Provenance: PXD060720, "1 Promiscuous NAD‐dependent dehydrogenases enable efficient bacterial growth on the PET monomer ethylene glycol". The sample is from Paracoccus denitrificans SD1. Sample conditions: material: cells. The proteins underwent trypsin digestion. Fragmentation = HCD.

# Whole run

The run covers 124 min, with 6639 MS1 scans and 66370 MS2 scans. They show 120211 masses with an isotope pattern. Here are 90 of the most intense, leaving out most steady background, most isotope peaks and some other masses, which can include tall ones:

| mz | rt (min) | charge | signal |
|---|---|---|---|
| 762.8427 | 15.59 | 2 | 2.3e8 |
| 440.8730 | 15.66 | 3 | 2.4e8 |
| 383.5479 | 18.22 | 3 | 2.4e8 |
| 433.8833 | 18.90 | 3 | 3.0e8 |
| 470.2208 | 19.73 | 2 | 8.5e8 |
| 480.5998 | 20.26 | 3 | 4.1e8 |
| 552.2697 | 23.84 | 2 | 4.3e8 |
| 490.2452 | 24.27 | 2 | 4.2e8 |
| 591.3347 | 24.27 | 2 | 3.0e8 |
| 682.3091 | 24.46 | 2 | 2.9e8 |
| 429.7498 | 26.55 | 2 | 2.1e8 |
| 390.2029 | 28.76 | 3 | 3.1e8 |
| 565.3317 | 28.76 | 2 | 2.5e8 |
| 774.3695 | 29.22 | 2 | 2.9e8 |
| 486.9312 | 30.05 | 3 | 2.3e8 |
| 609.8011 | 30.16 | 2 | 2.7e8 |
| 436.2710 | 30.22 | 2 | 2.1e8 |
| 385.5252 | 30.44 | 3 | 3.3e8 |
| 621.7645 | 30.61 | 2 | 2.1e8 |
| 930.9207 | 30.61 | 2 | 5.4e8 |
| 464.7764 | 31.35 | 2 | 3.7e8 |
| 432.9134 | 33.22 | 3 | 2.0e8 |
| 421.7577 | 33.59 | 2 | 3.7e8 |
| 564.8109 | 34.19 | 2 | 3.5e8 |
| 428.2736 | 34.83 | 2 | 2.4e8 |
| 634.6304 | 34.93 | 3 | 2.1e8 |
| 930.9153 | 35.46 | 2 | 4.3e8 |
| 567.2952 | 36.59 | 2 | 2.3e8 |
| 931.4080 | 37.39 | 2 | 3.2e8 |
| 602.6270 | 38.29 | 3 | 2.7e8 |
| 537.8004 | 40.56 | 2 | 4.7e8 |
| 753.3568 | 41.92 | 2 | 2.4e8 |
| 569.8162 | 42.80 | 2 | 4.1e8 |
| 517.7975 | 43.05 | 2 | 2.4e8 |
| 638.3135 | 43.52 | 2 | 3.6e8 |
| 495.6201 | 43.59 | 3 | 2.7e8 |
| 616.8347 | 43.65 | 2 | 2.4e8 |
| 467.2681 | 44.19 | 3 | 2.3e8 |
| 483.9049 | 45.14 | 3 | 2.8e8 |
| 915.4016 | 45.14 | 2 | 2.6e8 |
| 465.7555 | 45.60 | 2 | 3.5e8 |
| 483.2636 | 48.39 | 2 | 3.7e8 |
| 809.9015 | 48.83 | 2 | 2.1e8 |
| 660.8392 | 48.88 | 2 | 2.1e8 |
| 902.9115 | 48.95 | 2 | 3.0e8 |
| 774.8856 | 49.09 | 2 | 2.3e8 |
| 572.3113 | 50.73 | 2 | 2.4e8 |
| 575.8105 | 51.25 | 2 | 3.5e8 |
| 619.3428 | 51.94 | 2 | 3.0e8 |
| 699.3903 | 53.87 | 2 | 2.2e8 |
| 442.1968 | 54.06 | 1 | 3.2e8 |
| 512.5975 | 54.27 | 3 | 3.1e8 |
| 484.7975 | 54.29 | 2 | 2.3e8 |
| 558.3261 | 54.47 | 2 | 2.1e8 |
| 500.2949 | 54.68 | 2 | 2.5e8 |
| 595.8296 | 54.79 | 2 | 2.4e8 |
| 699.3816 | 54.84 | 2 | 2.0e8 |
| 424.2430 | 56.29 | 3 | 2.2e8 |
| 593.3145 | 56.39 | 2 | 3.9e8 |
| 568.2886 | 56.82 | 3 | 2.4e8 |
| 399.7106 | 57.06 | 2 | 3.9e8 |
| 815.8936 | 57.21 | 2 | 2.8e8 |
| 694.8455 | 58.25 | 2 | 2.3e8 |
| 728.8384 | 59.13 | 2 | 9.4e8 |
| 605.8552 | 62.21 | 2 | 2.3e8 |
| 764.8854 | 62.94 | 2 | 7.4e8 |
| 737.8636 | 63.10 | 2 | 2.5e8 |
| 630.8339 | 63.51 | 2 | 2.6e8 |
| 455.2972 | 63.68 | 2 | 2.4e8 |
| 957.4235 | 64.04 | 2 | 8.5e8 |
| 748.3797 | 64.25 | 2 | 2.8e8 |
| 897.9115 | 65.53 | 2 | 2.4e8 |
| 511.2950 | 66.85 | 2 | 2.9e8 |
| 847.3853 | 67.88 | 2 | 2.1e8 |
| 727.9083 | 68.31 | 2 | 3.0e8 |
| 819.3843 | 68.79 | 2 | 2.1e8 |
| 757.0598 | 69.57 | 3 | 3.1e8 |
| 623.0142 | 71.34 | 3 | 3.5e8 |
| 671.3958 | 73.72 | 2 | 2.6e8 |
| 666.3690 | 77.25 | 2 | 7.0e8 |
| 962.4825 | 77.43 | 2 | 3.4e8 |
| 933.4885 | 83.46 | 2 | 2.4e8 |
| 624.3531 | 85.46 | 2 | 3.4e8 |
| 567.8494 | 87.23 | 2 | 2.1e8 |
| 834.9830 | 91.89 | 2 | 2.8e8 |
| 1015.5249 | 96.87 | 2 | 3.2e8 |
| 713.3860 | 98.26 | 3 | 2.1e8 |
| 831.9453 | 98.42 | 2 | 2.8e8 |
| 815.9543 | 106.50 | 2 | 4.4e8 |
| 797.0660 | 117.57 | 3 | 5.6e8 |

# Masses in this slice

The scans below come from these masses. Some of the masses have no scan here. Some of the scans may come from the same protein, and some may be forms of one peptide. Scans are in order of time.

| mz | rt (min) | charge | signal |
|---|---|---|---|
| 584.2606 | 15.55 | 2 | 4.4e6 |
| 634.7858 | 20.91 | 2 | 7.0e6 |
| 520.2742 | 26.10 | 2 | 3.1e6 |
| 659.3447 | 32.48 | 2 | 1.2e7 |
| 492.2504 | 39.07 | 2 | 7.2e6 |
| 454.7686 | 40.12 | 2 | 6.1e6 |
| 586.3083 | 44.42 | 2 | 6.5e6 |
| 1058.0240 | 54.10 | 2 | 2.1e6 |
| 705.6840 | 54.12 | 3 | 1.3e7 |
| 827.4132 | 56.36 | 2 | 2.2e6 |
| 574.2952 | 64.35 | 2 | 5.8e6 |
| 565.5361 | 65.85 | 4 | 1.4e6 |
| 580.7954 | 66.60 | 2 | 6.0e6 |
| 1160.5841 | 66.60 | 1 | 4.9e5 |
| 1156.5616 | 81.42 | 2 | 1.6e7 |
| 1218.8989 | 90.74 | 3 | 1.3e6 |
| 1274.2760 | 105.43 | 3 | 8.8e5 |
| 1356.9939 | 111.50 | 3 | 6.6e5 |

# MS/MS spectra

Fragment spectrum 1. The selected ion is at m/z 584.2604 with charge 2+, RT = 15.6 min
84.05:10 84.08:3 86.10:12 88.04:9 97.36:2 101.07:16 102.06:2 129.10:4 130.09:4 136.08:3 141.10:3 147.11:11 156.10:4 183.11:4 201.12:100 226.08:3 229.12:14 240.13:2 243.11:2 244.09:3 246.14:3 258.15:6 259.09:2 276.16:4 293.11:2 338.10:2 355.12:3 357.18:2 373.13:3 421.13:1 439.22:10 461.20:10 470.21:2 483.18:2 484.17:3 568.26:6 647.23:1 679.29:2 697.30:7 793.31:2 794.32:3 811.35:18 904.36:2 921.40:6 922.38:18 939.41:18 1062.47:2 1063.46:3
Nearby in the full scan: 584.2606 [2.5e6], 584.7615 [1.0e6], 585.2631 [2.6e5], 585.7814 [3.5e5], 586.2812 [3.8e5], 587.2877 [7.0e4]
Peptide call: DIQNEEYEK 0.99
Matched peaks:
a2: 201.12
y6: 811.35
y7-NH3: 922.38
y7: 939.41
imm(Q): 101.07
b2: 229.12
imm(L/I): 86.10
y1: 147.11
y7-H2O++: 461.20
y3: 439.22
imm(E-H2O): 84.05
a1: 88.04
y5: 697.30
y4: 568.26
y7-H2O: 921.40
y2-H2O: 258.15
y1-H2O: 129.10
y2: 276.16
y1-NH3: 130.09
internal-NEE: 373.13
internal-NE: 244.09
imm(K-NH3): 84.08
internal-NE-H2O: 226.08
imm(Y): 136.08
y6-NH3: 794.32
internal-NEE-H2O: 355.12
internal-EY: 293.11
y7++: 470.21
y5-H2O: 679.29
b3: 357.18
imm(E): 102.06
internal-QN: 243.11
internal-EE: 259.09

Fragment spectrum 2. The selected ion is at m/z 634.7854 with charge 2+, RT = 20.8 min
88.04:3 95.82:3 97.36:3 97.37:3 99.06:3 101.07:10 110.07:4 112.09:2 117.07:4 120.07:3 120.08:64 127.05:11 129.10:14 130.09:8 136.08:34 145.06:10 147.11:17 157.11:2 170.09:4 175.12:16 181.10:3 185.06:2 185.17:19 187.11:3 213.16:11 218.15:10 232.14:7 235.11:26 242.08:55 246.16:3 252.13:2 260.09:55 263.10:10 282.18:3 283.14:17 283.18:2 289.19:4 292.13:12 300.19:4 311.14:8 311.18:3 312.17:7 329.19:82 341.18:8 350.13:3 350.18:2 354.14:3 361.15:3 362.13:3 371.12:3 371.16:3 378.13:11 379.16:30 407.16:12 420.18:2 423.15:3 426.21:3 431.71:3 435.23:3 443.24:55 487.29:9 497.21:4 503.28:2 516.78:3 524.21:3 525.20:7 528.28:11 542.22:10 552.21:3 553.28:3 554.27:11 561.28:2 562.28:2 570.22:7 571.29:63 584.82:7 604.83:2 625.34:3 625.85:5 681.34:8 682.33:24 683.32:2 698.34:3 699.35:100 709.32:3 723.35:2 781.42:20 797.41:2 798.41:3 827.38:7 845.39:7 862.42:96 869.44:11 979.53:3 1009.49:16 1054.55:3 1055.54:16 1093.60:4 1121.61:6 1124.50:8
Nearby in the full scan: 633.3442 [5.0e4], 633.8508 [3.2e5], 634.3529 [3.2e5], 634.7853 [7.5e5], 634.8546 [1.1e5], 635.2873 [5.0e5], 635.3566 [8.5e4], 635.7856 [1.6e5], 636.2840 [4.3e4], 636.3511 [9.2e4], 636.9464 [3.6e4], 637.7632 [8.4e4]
Peptide call: GSDFYQQNPGR 0.99
Matched peaks:
y6: 699.35
y7: 862.42
y3: 329.19
imm(F): 120.08
y5: 571.29
b3-H2O: 242.08
y4: 443.24
b3: 260.09
imm(Y): 136.08
a4: 379.16
internal-DF-CO: 235.11
y6-NH3: 682.33
internal-FY-CO: 283.14
y1: 175.12
y8: 1009.49
internal-YQ: 292.13
b4: 407.16
b2-H2O: 127.05
y5-NH3: 554.27
imm(Q): 101.07
a5: 542.22
b2: 145.06
internal-DF: 263.10
internal-FY: 311.14
y2: 232.14
y3-NH3: 312.17
b5: 570.22
y7-NH3: 845.39
a2: 117.07
b5-H2O: 552.21
y7++: 431.71
internal-SDF: 350.13
internal-QQN: 371.16
imm(D): 88.04
y6++: 350.18
internal-YQQ: 420.18
y1-H2O: 157.11
imm(R-NH3): 112.09

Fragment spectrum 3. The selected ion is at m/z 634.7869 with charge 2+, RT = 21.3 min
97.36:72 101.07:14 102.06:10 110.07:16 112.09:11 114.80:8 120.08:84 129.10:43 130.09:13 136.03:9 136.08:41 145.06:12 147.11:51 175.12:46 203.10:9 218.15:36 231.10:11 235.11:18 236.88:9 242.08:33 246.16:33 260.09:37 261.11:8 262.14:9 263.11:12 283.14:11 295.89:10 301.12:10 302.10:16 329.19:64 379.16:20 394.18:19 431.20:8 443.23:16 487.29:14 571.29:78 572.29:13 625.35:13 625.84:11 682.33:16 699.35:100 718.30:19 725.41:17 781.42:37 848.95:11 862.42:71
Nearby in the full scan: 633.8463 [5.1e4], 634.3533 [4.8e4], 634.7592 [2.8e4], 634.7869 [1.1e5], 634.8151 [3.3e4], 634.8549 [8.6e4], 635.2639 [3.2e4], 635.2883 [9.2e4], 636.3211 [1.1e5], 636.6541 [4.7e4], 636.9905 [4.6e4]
Same precursor as scan 2. Recurring here: that scan's b2, b3, y1, y3, y4, y5, y6 and y7.
Peptide call: GSDFYQQNPGR 0.99
Matched peaks:
y6: 699.35
imm(F): 120.08
y5: 571.29
y7: 862.42
y3: 329.19
y1: 175.12
imm(Y): 136.08
b3: 260.09
b3-H2O: 242.08
y6-NH3: 682.33
y4: 443.23
imm(Q): 101.07
b2: 145.06
imm(R-NH3): 112.09

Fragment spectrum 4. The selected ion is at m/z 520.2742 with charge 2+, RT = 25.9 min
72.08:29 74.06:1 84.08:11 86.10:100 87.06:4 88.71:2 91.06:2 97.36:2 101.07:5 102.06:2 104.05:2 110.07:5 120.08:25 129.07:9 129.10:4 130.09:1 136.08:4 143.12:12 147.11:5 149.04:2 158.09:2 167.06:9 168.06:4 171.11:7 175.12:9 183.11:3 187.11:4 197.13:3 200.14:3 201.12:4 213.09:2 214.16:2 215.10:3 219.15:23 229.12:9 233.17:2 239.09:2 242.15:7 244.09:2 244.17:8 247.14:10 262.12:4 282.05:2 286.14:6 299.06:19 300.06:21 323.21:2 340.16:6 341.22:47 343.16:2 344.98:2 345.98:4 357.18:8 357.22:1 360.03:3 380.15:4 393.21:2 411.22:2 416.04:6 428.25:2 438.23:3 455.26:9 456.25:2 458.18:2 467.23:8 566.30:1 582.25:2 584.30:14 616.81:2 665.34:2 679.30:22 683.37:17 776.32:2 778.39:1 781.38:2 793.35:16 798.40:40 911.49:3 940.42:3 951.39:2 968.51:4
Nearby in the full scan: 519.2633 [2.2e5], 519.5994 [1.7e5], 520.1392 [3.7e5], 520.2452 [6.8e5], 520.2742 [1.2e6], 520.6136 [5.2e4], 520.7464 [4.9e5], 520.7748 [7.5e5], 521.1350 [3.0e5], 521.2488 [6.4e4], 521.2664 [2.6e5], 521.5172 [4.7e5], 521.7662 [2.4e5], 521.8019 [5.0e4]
Peptide call: AGLDVENPPK 0.99
Matched peaks:
imm(L/I): 86.10
y3: 341.22
y7: 798.40
imm(V): 72.08
y6: 683.37
y5: 584.30
internal-GL-CO: 143.12
imm(K-NH3): 84.08
internal-LD: 229.12
y4: 455.26
b2: 129.07
y2: 244.17
b4: 357.18
b3: 242.15
internal-GL: 171.11
internal-GLD: 286.14
y1: 147.11
a2: 101.07
y9: 968.51
internal-DV-CO: 187.11
imm(N): 87.06
internal-LD-CO: 201.12
y1-H2O: 129.10
y8: 911.49
b5-H2O: 438.23
internal-DV: 215.10
y3-H2O: 323.21
internal-VEN: 343.16
internal-EN: 244.09
imm(E): 102.06
a3: 214.16
y7-NH3: 781.38
internal-DVEN: 458.18
y5-H2O: 566.30
y1-NH3: 130.09
Another precursor seems to contribute: VFNPDYER [z=2] - y1 175.12, b2 247.14, y3 467.23, y4 582.25, y5 679.30, y6 793.35, y7 940.42

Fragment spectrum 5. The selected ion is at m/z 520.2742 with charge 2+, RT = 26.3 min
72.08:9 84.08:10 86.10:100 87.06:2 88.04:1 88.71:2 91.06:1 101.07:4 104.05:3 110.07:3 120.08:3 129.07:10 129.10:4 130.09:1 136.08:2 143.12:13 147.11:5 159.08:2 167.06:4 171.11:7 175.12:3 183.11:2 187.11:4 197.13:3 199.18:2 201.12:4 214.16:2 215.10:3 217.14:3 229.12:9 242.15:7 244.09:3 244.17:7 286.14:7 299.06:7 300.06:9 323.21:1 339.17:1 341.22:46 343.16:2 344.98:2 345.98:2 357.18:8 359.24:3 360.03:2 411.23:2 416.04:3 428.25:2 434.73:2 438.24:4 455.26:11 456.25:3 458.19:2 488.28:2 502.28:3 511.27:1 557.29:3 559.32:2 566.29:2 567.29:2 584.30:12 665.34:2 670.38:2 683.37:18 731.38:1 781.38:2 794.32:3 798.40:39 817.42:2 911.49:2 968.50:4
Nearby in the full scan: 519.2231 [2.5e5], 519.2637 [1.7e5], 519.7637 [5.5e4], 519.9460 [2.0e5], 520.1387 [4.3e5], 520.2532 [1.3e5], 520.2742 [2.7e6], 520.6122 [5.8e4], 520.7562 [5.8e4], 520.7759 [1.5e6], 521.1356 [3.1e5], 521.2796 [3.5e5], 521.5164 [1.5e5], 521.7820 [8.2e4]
Same precursor as scan 4 and at about the same time. The peaks in common include that scan's y2, y3, y4, y5, y6, y7, y8 and y9.
Peptide call: AGLDVENPPK 0.99
Matched peaks:
imm(L/I): 86.10
y3: 341.22
y7: 798.40
y6: 683.37
internal-GL-CO: 143.12
y5: 584.30
y4: 455.26
b2: 129.07
imm(K-NH3): 84.08
internal-LD: 229.12
imm(V): 72.08
b4: 357.18
y2: 244.17
internal-GL: 171.11
internal-GLD: 286.14
b3: 242.15
y1: 147.11
y9: 968.50
internal-LD-CO: 201.12
b5-H2O: 438.24
a2: 101.07
y1-H2O: 129.10
internal-DV-CO: 187.11
b5: 456.25
internal-EN: 244.09
internal-DV: 215.10
y8: 911.49
internal-VEN: 343.16
a5: 428.25
y7-NH3: 781.38
a3: 214.16
y5-H2O: 566.29
imm(N): 87.06
internal-DVEN: 458.19
b4-H2O: 339.17
y1-NH3: 130.09
y3-H2O: 323.21
precursor-H2O++: 511.27
imm(D): 88.04

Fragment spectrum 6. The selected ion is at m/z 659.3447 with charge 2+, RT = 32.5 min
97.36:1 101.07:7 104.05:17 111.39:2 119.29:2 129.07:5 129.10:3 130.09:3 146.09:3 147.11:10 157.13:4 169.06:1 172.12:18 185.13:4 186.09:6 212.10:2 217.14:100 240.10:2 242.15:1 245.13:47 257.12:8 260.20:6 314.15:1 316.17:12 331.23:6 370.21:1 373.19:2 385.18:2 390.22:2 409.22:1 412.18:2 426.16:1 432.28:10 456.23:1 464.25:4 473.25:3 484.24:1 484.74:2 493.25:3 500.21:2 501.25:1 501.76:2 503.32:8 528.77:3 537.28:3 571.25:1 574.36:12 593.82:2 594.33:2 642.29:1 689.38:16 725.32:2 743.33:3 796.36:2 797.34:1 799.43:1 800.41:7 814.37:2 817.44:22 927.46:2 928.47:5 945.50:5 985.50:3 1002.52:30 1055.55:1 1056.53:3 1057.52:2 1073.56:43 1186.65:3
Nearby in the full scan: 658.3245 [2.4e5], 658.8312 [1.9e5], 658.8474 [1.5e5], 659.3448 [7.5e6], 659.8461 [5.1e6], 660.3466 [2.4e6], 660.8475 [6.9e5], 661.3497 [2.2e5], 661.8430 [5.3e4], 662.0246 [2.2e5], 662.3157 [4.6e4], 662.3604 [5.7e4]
Peptide call: MLAGQQDAATALK 0.99
Matched peaks:
a2: 217.14
b2: 245.13
y11: 1073.56
y10: 1002.52
y8: 817.44
imm(M): 104.05
y7: 689.38
b3: 316.17
y6: 574.36
y1: 147.11
y4: 432.28
internal-QQ: 257.12
y5: 503.32
imm(Q): 101.07
y8-NH3: 800.41
y3: 331.23
y2: 260.20
internal-GQ: 186.09
internal-AG: 129.07
y9: 945.50
y9-NH3: 928.47
internal-LA-CO: 157.13
internal-LA: 185.13
y9-H2O++: 464.25
y1-NH3: 130.09
y11++: 537.28
y10-NH3++: 493.25
y1-H2O: 129.10
y10-NH3: 985.50
y11-NH3: 1056.53
y11-NH3++: 528.77
y9++: 473.25
y12: 1186.65
y12++ isotope: 594.33
internal-AGQQ: 385.18
b4: 373.19
y12++: 593.82
y10++: 501.76
b5: 501.25
internal-LAG: 242.15
internal-LAGQ: 370.21
y8-H2O: 799.43
internal-GQQ: 314.15
y8++: 409.22
y11-H2O: 1055.55

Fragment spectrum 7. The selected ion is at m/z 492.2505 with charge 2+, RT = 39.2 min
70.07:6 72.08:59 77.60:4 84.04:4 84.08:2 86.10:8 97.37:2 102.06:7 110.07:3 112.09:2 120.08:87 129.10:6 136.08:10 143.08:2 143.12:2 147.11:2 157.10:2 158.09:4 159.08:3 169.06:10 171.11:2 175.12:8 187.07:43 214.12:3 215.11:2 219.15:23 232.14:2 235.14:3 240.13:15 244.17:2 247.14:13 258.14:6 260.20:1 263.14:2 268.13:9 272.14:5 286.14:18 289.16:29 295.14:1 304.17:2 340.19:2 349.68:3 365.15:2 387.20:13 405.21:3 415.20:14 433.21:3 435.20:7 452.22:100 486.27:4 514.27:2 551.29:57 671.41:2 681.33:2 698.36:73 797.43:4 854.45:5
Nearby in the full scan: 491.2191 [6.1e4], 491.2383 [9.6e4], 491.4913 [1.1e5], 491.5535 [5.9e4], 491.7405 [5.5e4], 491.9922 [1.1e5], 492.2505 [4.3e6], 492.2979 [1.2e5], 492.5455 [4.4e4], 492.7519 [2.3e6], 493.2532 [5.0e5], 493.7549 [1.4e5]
Peptide call: EGVFVYGGR 0.99
Matched peaks:
y4: 452.22
imm(F): 120.08
y6: 698.36
imm(V): 72.08
y5: 551.29
b2: 187.07
y3: 289.16
internal-VF-CO: 219.15
b3: 286.14
b4-H2O: 415.20
internal-VF: 247.14
imm(Y): 136.08
b2-H2O: 169.06
b3-H2O: 268.13
y1: 175.12
a1: 102.06
y4-NH3: 435.20
a3: 258.14
internal-GV-CO: 129.10
y8: 854.45
y3-NH3: 272.14
y7: 797.43
imm(E-H2O): 84.04
y1-NH3: 158.09
b4: 433.21
internal-VY-CO: 235.14
a4: 405.21
a2: 159.08
y6++: 349.68
y2: 232.14
internal-GV: 157.10
internal-VY: 263.14
internal-GVF: 304.17
y2-NH3: 215.11
imm(R-NH3): 112.09
b5-H2O: 514.27
y6-NH3: 681.33

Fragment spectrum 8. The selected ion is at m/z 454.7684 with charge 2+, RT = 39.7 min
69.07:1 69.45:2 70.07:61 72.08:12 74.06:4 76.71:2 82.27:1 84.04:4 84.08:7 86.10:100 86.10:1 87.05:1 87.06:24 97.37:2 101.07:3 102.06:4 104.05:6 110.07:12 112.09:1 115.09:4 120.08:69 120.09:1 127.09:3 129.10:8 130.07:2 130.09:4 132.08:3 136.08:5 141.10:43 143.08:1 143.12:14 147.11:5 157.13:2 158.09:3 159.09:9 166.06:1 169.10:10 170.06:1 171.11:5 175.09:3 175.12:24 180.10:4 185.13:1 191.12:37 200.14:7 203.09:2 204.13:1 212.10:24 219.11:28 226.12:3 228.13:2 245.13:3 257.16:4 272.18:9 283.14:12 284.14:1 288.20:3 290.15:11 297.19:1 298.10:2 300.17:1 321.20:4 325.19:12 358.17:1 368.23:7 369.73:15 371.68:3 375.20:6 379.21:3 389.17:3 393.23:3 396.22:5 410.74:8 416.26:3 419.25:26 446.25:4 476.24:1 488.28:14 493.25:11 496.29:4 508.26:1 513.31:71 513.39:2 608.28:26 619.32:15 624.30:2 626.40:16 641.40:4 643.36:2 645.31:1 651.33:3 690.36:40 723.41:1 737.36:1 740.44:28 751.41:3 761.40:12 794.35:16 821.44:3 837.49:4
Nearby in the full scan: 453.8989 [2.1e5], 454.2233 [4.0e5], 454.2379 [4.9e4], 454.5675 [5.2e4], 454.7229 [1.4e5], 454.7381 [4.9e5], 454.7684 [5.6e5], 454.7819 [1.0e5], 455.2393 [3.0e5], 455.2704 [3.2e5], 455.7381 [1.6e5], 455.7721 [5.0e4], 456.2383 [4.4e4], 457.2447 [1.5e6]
Peptide call: APNLPQLR 0.99
Matched peaks:
imm(L/I): 86.10
y4: 513.31
imm(P): 70.07
a2: 141.10
y6: 740.44
y7++: 419.25
internal-PN: 212.10
imm(N): 87.06
y1: 175.12
y5: 626.40
internal-PNL: 325.19
b3: 283.14
b2: 169.10
y7-NH3++: 410.74
a4: 368.23
internal-NL-CO: 200.14
b4: 396.22
y4++: 257.16
imm(Q-NH3): 84.04
y4-NH3: 496.29
precursor-NH3++: 446.25
y7: 837.49
y3: 416.26
y1-NH3: 158.09
y2: 288.20
imm(Q): 101.07
internal-PQ: 226.12
internal-NL: 228.13
imm(R-NH3): 112.09
y6-NH3: 723.41
Another precursor seems to contribute: FAAMLAER [z=2] - b2 219.11, b3 290.15, y3 375.20, y4 488.28, y5 619.32, y6 690.36, y7 761.40

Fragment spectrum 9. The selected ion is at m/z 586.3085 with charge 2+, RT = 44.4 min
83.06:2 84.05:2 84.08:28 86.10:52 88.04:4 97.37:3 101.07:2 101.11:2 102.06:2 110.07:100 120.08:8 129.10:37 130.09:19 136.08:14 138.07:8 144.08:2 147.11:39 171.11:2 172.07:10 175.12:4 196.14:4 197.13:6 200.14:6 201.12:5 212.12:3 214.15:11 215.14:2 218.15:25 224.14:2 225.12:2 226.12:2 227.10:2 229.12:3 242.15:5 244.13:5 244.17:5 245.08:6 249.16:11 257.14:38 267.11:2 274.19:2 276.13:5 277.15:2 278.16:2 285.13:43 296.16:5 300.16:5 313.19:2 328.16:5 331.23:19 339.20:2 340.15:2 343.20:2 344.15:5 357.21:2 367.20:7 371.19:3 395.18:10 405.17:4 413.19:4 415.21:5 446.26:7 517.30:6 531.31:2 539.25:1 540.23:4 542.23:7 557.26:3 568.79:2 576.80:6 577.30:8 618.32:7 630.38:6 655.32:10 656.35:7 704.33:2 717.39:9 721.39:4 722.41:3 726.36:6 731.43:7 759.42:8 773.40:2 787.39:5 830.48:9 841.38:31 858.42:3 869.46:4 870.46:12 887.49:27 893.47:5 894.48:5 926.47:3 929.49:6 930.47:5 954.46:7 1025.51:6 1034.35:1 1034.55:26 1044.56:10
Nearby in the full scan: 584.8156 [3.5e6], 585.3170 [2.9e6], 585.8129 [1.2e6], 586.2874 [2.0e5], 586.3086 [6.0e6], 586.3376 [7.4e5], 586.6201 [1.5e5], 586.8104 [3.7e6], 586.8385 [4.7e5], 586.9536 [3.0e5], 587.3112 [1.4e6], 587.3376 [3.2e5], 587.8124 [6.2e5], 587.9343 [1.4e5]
Peptide call: HFQELADLAK 0.99
Matched peaks:
imm(H): 110.07
imm(L/I): 86.10
b2: 285.13
y1: 147.11
a2: 257.14
y1-H2O: 129.10
b7: 841.38
imm(K-NH3): 84.08
y8: 887.49
y9: 1034.55
y2: 218.15
y1-NH3: 130.09
y3: 331.23
y8-NH3: 870.46
b5: 655.32
b3-H2O: 395.18
precursor-H2O++: 577.30
y7: 759.42
imm(F): 120.08
y4: 446.26
b8: 954.46
b4: 542.23
y2-H2O: 200.14
b6: 726.36
b9: 1025.51
y5: 517.30
y6: 630.38
internal-LAD: 300.16
y2-NH3: 201.12
internal-FQ: 276.13
b5++: 328.16
b3: 413.19
imm(D): 88.04
y8-H2O: 869.46
internal-FQE: 405.17
internal-DL: 229.12
a8: 926.47
internal-QEL: 371.19
imm(Q): 101.07
imm(K): 101.11
imm(E): 102.06
imm(E-H2O): 84.05

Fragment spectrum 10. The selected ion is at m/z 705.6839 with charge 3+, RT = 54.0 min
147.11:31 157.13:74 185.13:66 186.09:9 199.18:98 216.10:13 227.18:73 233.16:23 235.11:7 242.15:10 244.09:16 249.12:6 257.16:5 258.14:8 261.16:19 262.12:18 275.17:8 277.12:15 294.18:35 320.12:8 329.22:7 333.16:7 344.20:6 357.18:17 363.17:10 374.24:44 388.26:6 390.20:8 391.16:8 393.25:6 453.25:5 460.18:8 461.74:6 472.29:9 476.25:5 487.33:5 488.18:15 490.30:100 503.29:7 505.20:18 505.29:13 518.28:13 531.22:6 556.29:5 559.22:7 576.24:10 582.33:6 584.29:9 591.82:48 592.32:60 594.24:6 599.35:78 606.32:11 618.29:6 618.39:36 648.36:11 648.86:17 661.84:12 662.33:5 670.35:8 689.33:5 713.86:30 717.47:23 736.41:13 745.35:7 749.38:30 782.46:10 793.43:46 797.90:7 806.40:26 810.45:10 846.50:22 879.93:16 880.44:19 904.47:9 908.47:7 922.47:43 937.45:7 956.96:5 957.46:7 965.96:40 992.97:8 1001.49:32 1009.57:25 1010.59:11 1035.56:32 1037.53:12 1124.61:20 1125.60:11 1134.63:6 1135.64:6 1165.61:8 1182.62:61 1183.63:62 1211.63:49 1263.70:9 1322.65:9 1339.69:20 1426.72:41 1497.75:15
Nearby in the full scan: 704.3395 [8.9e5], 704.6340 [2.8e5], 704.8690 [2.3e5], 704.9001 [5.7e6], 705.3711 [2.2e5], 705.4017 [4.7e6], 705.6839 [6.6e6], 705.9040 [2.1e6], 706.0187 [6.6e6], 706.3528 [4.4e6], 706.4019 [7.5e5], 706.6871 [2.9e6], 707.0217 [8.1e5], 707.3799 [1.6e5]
Peptide call: IAGDFNASQSDYEVKPVFK 0.99
Matched peaks:
y4: 490.30
a2: 157.13
b2: 185.13
y10: 1211.63
y12: 1426.72
y17++: 965.96
y5: 618.39
y2: 294.18
y18++: 1001.49
y1: 147.11
y12++: 713.86
y13++: 749.38
y14++: 806.40
y8: 1009.57
y6: 717.47
y7: 846.50
y9: 1124.61
y11: 1339.69
internal-FN: 262.12
b4: 357.18
internal-AGD: 244.09
y13: 1497.75
y8++: 505.29
internal-SQ: 216.10
y11-NH3++: 661.84
y10++: 606.32
b3: 242.15
y4-H2O: 472.29
internal-NA: 186.09
y11++: 670.35
internal-AGDF: 391.16
y18-NH3++: 992.97
internal-GDF: 320.12
y17-H2O++ isotope: 957.46
y14-NH3++: 797.90
internal-FNA: 333.16
y16++: 937.45
y3: 393.25
b6: 618.29
internal-PVF: 344.20
b7: 689.33
y17-H2O++: 956.96
Another precursor seems to contribute: IIFLEGHPNLQK [z=2] - b2 227.18, y2 275.17, b3 374.24, y3 388.26, b4 487.33, y5 599.35, y6 736.41, y7 793.43, b7 810.45, y8 922.47, y9 1035.56, b10 1134.63, y10 1182.62

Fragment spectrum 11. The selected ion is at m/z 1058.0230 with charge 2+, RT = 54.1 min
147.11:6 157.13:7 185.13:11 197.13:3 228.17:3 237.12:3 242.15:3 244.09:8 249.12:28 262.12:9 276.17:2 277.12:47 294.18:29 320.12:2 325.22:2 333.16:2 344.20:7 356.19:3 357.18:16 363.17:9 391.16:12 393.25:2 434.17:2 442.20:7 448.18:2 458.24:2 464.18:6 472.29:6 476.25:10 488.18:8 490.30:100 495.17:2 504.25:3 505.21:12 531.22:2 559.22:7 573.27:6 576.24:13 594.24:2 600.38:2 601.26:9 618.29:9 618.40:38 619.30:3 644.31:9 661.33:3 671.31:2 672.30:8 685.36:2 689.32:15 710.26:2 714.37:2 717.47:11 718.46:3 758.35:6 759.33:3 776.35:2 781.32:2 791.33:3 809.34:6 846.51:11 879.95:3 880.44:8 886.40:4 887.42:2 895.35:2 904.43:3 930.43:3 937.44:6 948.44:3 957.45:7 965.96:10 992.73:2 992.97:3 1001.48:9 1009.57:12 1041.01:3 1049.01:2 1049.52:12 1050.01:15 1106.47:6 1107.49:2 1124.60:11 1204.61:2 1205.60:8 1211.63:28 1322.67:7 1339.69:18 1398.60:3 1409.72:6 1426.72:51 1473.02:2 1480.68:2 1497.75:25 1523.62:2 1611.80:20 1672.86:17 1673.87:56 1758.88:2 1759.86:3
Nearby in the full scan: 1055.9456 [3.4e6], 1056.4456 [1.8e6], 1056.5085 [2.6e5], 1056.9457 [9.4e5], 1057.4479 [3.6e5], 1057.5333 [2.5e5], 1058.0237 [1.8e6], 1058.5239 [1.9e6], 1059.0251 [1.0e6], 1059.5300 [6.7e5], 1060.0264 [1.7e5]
The same neutral mass as scan 10, at another charge and at about the same time. The peaks in common include that scan's y9, y10, y11, y12, y13, y16++, y17++ and y18++.
Peptide call: IAGDFNASQSDYEVKPVFK 0.99
Matched peaks:
y4: 490.30
y12: 1426.72
y5: 618.40
y2: 294.18
y10: 1211.63
y13: 1497.75
y14: 1611.80
y11: 1339.69
b4: 357.18
b7: 689.32
internal-AGDF: 391.16
y8: 1009.57
precursor-NH3++: 1049.52
y7: 846.51
y6: 717.47
b2: 185.13
y9: 1124.60
y17++: 965.96
a5: 476.25
b6: 618.29
y18++: 1001.48
internal-FN: 262.12
b6-NH3: 601.26
b7-NH3: 672.30
internal-AGD: 244.09
internal-PVF: 344.20
y17-NH3++: 957.45
a2: 157.13
y11-NH3: 1322.67
y1: 147.11
y4-H2O: 472.29
b8-H2O: 758.35
b11: 1106.47
y16++: 937.44
b9-H2O: 886.40
b5: 504.25
y18-NH3++: 992.97
internal-VK: 228.17
b9: 904.43
b3: 242.15
b13: 1398.60
a7: 661.33
internal-PV: 197.13
b8-NH3: 759.33
y15++: 879.95
y3: 393.25
y15: 1758.88
internal-SDYE: 495.17
b8: 776.35
internal-VKP: 325.22
b7-H2O: 671.31
internal-FNA: 333.16
y2-H2O: 276.17
internal-GDF: 320.12
precursor-H2O++: 1049.01
internal-DFNA: 448.18
internal-GDFN: 434.17

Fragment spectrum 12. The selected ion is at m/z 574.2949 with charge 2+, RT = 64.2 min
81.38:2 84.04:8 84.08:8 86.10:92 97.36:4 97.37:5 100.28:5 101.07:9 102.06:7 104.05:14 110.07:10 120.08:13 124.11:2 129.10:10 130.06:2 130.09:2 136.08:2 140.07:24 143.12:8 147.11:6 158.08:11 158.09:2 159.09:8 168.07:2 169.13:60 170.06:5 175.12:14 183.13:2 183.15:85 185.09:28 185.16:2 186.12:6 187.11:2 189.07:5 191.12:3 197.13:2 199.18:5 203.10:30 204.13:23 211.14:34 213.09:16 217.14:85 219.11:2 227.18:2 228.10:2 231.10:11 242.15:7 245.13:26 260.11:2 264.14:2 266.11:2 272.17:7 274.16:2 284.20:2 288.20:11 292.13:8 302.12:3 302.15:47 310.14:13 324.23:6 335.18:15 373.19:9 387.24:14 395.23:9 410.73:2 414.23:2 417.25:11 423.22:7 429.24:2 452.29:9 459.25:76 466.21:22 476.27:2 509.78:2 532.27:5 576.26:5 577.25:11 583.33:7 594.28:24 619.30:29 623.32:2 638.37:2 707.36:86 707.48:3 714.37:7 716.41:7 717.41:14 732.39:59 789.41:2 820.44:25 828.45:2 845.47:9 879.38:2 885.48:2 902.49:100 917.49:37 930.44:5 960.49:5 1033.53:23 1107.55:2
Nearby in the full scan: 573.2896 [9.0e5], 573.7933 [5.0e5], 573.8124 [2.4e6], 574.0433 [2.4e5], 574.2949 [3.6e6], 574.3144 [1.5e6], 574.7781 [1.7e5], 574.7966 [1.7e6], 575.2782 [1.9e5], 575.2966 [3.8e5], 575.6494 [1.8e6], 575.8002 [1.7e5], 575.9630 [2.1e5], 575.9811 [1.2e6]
Peptide call: ETPILQMMGK 0.99
Matched peaks:
imm(L/I): 86.10
y6: 707.36
y8++: 459.25
y8: 917.49
a2: 203.10
y7: 820.44
y5: 594.28
y2: 204.13
y4: 466.21
b2-H2O: 213.09
y3: 335.18
imm(M): 104.05
b3-H2O: 310.14
y5-NH3: 577.25
b2: 231.10
y1-H2O: 129.10
imm(Q): 101.07
internal-PILQ: 452.29
internal-LQM: 373.19
imm(E-H2O): 84.04
imm(K-NH3): 84.08
b4-H2O: 423.22
internal-PILQMM: 714.37
internal-PILQM: 583.33
a1: 102.06
y1: 147.11
internal-PIL: 324.23
y2-H2O: 186.12
y7++: 410.73
y9++: 509.78
y1-NH3: 130.09
y2-NH3: 187.11
Another precursor seems to contribute: IMGIISDELR [z=2] - y1 175.12, b2 245.13, y2 288.20, b3 302.15, y3 417.25, y4 532.27, y5 619.30, y6 732.39, y7 845.47, y8 902.49, y9 1033.53

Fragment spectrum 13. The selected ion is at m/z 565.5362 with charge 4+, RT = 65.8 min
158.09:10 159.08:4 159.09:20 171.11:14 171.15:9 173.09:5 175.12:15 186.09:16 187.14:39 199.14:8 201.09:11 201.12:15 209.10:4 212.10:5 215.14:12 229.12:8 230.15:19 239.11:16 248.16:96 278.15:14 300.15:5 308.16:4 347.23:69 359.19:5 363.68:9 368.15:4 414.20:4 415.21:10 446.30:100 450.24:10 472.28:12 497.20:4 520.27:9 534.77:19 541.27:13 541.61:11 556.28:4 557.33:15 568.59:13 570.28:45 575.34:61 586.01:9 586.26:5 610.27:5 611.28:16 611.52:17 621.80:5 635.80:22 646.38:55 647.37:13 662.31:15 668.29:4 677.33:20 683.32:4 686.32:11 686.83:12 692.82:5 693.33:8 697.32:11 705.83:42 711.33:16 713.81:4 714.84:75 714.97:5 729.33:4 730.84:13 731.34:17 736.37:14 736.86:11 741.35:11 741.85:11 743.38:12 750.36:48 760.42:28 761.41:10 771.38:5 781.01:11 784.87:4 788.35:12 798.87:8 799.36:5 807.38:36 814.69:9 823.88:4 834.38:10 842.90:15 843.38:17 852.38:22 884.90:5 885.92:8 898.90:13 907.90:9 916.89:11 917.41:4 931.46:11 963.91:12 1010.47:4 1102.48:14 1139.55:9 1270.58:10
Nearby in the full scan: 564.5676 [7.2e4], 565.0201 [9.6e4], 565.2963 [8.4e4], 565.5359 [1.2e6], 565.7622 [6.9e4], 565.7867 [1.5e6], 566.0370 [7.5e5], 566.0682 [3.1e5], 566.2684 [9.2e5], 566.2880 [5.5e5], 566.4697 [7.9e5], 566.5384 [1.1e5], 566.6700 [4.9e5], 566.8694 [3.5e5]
Peptide call: KTEISWWHAMTGANAEVVTK 0.99
Matched peaks:
y4: 446.30
y2: 248.16
b12++: 714.84
y3: 347.23
y5: 575.34
y6: 646.38
b13++: 750.36
b9++: 570.28
b12-H2O++: 705.83
b14++: 807.38
y7: 760.42
b10++: 635.80
imm(W): 159.09
y18+++: 677.33
b8++: 534.77
b2: 230.15
internal-AN: 186.09
internal-IS: 201.12
b15++: 842.90
y5-H2O: 557.33
b16-NH3++: 898.90
b4: 472.28
y4-NH3++: 215.14
internal-AE: 201.09
b13-NH3++: 741.85
b7: 931.46
b13-H2O++: 741.35
b15-NH3++: 834.38
internal-AN-CO: 158.09
internal-VV-CO: 171.15
internal-EV: 229.12
b14-NH3++: 798.87
internal-VV: 199.14
y16-NH3++: 885.92
internal-AEV: 300.15
internal-AE-CO: 173.09
b3: 359.19
internal-TG: 159.08
internal-HA: 209.10
internal-NAEV: 414.20

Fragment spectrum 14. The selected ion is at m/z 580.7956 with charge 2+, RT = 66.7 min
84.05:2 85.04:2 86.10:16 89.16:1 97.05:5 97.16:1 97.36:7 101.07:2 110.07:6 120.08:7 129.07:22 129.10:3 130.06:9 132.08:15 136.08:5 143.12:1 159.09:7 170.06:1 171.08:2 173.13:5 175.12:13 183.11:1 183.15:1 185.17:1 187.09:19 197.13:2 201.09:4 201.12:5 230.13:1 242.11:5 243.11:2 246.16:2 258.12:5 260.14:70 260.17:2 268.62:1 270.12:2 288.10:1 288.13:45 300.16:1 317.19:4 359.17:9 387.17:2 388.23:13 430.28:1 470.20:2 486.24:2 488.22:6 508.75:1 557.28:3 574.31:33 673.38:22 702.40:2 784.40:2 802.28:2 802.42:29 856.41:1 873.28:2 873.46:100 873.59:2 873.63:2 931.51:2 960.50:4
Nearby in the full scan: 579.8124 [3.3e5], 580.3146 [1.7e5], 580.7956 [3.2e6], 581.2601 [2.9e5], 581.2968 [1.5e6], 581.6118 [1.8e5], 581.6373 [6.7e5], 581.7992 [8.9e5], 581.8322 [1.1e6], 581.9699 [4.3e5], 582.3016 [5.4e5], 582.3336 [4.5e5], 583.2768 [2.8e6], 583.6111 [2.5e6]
Peptide call: TWAEVWAAAR 0.99
Matched peaks:
y8: 873.46
a2: 260.14
b2: 288.13
y5: 574.31
y7: 802.42
y6: 673.38
y1: 175.12
y4: 388.23
b3: 359.17
imm(W): 159.09
b4: 488.22
internal-WA: 258.12
internal-AE: 201.09
y3: 317.19
y2: 246.16
imm(E-H2O): 84.05
b2-H2O: 270.12
y7-H2O: 784.40
internal-WAEV: 486.24
b4-H2O: 470.20
internal-WAE: 387.17
internal-AEV: 300.16

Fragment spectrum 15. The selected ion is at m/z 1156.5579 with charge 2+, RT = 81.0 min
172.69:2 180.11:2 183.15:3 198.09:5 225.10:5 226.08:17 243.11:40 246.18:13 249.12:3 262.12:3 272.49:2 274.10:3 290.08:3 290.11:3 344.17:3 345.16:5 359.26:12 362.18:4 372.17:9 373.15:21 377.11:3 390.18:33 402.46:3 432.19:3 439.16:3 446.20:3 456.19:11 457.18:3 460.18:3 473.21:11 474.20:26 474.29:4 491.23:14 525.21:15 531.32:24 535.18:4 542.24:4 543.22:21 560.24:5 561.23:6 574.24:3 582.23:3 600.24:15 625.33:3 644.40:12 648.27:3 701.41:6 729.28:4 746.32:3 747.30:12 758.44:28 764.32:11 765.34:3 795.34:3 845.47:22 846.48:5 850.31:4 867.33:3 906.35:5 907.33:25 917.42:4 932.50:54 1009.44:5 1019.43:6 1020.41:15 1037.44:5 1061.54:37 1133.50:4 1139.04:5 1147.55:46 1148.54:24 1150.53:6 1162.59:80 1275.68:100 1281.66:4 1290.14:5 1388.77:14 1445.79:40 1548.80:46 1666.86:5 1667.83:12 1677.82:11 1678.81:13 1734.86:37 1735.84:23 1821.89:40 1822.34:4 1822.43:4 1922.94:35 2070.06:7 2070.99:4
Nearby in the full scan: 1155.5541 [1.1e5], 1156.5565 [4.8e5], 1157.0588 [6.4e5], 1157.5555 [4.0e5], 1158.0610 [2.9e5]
Peptide call: QNFTSGECGILTESSGGLGDIVK 0.90
Matched peaks:
y13: 1275.68
y12: 1162.59
y10: 932.50
y16: 1548.80
precursor-H2O++: 1147.55
y19: 1821.89
b2: 243.11
y15: 1445.79
y11: 1061.54
y18: 1734.86
y20: 1922.94
b3: 390.18
y8: 758.44
b4-NH3: 474.20
b9-NH3: 907.33
y5: 531.32
y9: 845.47
b3-NH3: 373.15
b2-NH3: 226.08
b10-NH3: 1020.41
b4: 491.23
y14: 1388.77
y2: 246.18
b7-NH3: 747.30
y3: 359.26
y6: 644.40
b4-H2O: 473.21
b7: 764.32
y17: 1677.82
b3-H2O: 372.17
y7: 701.41
b10-H2O: 1019.43
b5-NH3: 561.23
b11: 1150.53
b9-H2O: 906.35
b2-H2O: 225.10
a10: 1009.44
b5-H2O: 560.24
b10: 1037.44
y4: 474.29
a3: 362.18
b11-NH3: 1133.50
b8-NH3: 850.31
internal-NF: 262.12
b7-H2O: 746.32
internal-SGEC: 377.11
b8: 867.33
internal-GEC: 290.08
internal-FT: 249.12
internal-SGE: 274.10

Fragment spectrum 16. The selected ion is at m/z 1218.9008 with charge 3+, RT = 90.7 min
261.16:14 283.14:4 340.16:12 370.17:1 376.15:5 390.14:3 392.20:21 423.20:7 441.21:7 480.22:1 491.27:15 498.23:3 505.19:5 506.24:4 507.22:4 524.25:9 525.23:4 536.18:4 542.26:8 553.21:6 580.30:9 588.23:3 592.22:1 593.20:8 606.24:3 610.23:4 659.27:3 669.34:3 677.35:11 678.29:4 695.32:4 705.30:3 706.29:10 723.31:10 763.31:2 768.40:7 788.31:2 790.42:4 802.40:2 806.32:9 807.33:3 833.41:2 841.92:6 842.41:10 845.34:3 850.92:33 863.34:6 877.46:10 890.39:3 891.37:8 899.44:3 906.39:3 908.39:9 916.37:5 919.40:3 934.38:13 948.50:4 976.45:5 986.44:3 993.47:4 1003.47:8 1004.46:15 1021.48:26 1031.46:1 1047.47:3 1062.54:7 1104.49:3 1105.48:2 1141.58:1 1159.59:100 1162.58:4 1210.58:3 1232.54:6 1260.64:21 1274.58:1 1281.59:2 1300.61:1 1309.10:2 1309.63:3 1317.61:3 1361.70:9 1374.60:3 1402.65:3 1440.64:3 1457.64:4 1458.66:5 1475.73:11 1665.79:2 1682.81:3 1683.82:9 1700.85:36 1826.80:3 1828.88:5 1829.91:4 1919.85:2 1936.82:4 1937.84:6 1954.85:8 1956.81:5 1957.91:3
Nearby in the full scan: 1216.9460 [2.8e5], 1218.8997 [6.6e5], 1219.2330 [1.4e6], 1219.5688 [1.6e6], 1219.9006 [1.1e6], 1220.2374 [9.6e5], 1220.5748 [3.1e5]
Peptide call: SGMNYGIGQLPYDETAEGAPQNTTPGGASLWVMGGK 0.99
Matched peaks:
y12: 1159.59
y17: 1700.85
y17++: 850.92
b10: 1021.48
y4: 392.20
y13: 1260.64
y5: 491.27
b10-NH3: 1004.46
y3: 261.16
internal-PQN: 340.16
y15: 1475.73
y8: 877.46
b7: 723.31
b7-NH3: 706.29
y17-NH3++: 842.41
b9: 908.39
y12++: 580.30
y14: 1361.70
y17-NH3: 1683.82
internal-PQNTT: 542.26
b19: 1954.85
b6-NH3: 593.20
b10-H2O: 1003.47
b9-NH3: 891.37
internal-PQNT: 441.21
y11: 1062.54
b5: 553.21
b19-NH3: 1937.84
y17-H2O++: 841.92
internal-PYDE: 505.19
y19: 1828.88
internal-PYD: 376.15
a7: 695.32
internal-PGGA: 283.14
b19-H2O: 1936.82
b6: 610.23
y9: 948.50
b5-NH3: 536.18
y7: 790.42
y17-H2O: 1682.81
b17: 1826.80
internal-PYDET: 606.24
b7-H2O: 705.30
b9-H2O: 890.39
y26++: 1317.61
b4: 390.14
b8-NH3: 763.31
b12: 1281.59
y16++: 802.40
y26-NH3++: 1309.10
b6-H2O: 592.22
internal-PGGAS: 370.17
y12-H2O: 1141.58

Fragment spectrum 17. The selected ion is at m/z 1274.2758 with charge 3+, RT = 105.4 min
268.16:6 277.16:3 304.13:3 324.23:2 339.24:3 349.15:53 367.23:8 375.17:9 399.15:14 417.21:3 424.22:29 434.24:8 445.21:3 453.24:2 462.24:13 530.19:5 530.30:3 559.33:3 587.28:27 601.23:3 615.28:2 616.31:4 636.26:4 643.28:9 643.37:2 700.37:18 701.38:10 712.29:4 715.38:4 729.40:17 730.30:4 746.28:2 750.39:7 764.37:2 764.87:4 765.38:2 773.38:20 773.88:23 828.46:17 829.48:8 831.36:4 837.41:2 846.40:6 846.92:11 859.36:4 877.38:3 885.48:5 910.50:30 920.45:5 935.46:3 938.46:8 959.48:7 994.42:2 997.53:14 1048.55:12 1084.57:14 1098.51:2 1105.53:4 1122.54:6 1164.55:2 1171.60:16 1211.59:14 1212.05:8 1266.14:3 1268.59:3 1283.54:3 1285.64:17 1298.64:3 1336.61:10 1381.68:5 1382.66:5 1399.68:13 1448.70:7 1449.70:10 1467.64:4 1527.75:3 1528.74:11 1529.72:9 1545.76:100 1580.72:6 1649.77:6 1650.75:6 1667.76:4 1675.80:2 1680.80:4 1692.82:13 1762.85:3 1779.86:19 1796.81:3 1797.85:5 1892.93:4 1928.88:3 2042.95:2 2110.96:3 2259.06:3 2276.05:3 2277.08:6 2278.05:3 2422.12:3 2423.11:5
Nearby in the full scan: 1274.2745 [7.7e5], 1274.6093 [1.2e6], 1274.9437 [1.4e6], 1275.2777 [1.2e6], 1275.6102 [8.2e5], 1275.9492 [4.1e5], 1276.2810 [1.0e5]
Peptide call: GQYLPGIVGYYSTPEGDMLSFPYNSSSPILYYNK 0.99
Matched peaks:
y13: 1545.76
b3: 349.15
y7: 910.50
y3: 424.22
y4: 587.28
y13++ isotope: 773.88
y13++: 773.38
y15: 1779.86
y5: 700.37
y11: 1285.64
b8: 828.46
b7: 729.40
y10: 1171.60
y8: 997.53
internal-PEGD: 399.15
y9: 1084.57
b11: 1211.59
y14: 1692.82
b4: 462.24
b13: 1399.68
b10: 1048.55
y13-NH3: 1528.74
y14++: 846.92
y12 isotope: 1449.70
internal-PEGDML: 643.28
internal-PYN: 375.17
y16-NH3++: 938.46
internal-PGIV: 367.23
a4: 434.24
y12: 1448.70
internal-LPG: 268.16
y21 isotope: 2423.11
b17: 1797.85
internal-PEGDM: 530.19
b13-H2O: 1381.68
b9: 885.48
b13-NH3: 1382.66
y13-NH3++: 764.87
b6: 616.31
internal-PYNSSS: 636.26
y16: 1892.93
y15-NH3: 1762.85
b21-NH3: 2259.06
precursor-NH3+++: 1268.59
internal-YL: 277.16
y13-H2O: 1527.75
y21: 2422.12
b12: 1298.64
b4-NH3: 445.21
b21: 2276.05
b18: 1928.88
b20-H2O: 2110.96
y14-NH3: 1675.80
internal-PIL: 324.23
y19++: 1098.51
y13-H2O++: 764.37

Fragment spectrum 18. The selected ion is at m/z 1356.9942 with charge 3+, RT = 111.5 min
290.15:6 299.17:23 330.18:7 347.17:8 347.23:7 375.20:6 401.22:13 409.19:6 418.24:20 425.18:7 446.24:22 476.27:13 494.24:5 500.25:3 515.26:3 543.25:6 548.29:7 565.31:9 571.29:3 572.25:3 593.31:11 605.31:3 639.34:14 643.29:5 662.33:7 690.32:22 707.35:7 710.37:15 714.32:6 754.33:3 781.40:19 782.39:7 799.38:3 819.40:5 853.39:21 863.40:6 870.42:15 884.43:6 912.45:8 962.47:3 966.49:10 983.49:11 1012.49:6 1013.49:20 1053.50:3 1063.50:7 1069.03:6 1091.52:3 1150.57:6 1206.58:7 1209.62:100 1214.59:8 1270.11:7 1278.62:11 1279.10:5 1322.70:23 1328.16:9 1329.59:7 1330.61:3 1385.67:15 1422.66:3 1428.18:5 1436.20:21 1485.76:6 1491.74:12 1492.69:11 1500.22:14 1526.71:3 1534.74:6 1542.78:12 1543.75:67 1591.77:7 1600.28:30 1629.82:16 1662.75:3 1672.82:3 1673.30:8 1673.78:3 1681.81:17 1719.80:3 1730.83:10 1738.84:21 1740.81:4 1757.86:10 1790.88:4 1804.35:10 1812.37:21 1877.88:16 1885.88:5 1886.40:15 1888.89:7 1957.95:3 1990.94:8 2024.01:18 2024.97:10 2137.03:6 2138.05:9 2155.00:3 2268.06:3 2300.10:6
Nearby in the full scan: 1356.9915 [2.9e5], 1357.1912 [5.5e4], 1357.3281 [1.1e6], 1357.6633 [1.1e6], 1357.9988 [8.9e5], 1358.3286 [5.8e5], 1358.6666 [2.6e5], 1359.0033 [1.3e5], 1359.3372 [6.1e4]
Peptide call: GVAAFFNYLSQTDVQQYLHEQSGYLPVTMAAYEVTK 0.99
Matched peaks:
y11: 1209.62
y27++: 1543.75
y28++: 1600.28
b4: 299.17
y12: 1322.70
b7-NH3: 690.32
b5: 446.24
y31++: 1812.37
y30++: 1738.84
b8-NH3: 853.39
y25++: 1436.20
y9: 1013.49
a5: 418.24
y7: 781.40
y18: 2024.01
y29++: 1681.81
y15: 1629.82
y6: 710.37
b8: 870.42
y24++: 1385.67
y5: 639.34
y26++: 1500.22
y4: 476.27
y14: 1542.78
y26-NH3++: 1491.74
b6: 593.31
y22++: 1278.62
b9: 983.49
b9-NH3: 966.49
y16: 1757.86
a6: 565.31
y23++: 1328.16
y19 isotope: 2138.05
y29-NH3++: 1673.30
y8: 912.45
y6-NH3++: 347.17
y21++: 1214.59
y28-NH3++: 1591.77
y3: 347.23
y22-NH3++: 1270.11
internal-FNY: 425.18
b7: 707.35
internal-AAF: 290.15
internal-FFN: 409.19
internal-YLHE: 543.25
y18++: 1012.49
y13: 1485.76
y27-H2O++: 1534.74
y20: 2300.10
y19: 2137.03
y20++: 1150.57
y19++: 1069.03
y32++: 1885.88
internal-PVTMA: 500.25
internal-PVTMAA: 571.29
b10-NH3: 1053.50
y29-H2O++: 1672.82
y11++: 605.31
internal-FFNY: 572.25

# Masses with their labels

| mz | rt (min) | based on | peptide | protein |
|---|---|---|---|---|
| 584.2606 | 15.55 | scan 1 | DIQNEEYEK | sn-glycerol-3-phosphate-binding periplasmic protein UgpB (A1B9R0) |
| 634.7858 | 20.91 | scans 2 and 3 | GSDFYQQNPGR | sn-glycerol-3-phosphate-binding periplasmic protein UgpB (A1B9R0) |
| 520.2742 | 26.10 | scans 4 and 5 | AGLDVENPPK | sn-glycerol-3-phosphate-binding periplasmic protein UgpB (A1B9R0) |
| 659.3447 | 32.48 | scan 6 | MLAGQQDAATALK | sn-glycerol-3-phosphate-binding periplasmic protein UgpB (A1B9R0) |
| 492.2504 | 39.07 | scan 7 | EGVFVYGGR | sn-glycerol-3-phosphate-binding periplasmic protein UgpB (A1B9R0) |
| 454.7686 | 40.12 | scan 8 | APNLPQLR | sn-glycerol-3-phosphate-binding periplasmic protein UgpB (A1B9R0) |
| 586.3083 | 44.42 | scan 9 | HFQELADLAK | sn-glycerol-3-phosphate-binding periplasmic protein UgpB (A1B9R0) |
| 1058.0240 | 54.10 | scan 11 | IAGDFNASQSDYEVKPVFK | sn-glycerol-3-phosphate-binding periplasmic protein UgpB (A1B9R0) |
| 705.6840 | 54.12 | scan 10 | IAGDFNASQSDYEVKPVFK | sn-glycerol-3-phosphate-binding periplasmic protein UgpB (A1B9R0) |
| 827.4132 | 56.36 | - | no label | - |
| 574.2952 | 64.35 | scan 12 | ETPILQMMGK | sn-glycerol-3-phosphate-binding periplasmic protein UgpB (A1B9R0) |
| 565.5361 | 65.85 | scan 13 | KTEISWWHAMTGANAEVVTK | sn-glycerol-3-phosphate-binding periplasmic protein UgpB (A1B9R0) |
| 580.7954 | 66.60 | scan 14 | TWAEVWAAAR | sn-glycerol-3-phosphate-binding periplasmic protein UgpB (A1B9R0) |
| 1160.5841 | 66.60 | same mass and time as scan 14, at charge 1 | TWAEVWAAAR | sn-glycerol-3-phosphate-binding periplasmic protein UgpB (A1B9R0) |
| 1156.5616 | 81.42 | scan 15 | QNFTSGECGILTESSGGLGDIVK | sn-glycerol-3-phosphate-binding periplasmic protein UgpB (A1B9R0) |
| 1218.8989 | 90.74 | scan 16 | SGMNYGIGQLPYDETAEGAPQNTTPGGASLWVMGGK | sn-glycerol-3-phosphate-binding periplasmic protein UgpB (A1B9R0) |
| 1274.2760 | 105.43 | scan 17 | GQYLPGIVGYYSTPEGDMLSFPYNSSSPILYYNK | sn-glycerol-3-phosphate-binding periplasmic protein UgpB (A1B9R0) |
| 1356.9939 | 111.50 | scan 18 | GVAAFFNYLSQTDVQQYLHEQSGYLPVTMAAYEVTK | sn-glycerol-3-phosphate-binding periplasmic protein UgpB (A1B9R0) |

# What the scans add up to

- Scans 1, 2, 3, 4, 5, 6, 7, 8, 9, 10, 11, 12, 13, 14, 15, 16, 17 and 18: 15 peptides of sn-glycerol-3-phosphate-binding periplasmic protein UgpB (Pden_4190, A1B9R0). These scans cover residues 21-59, 116-149, 155-174, 230-248, 254-312, 319-375 and 386-415 of its 431 residues.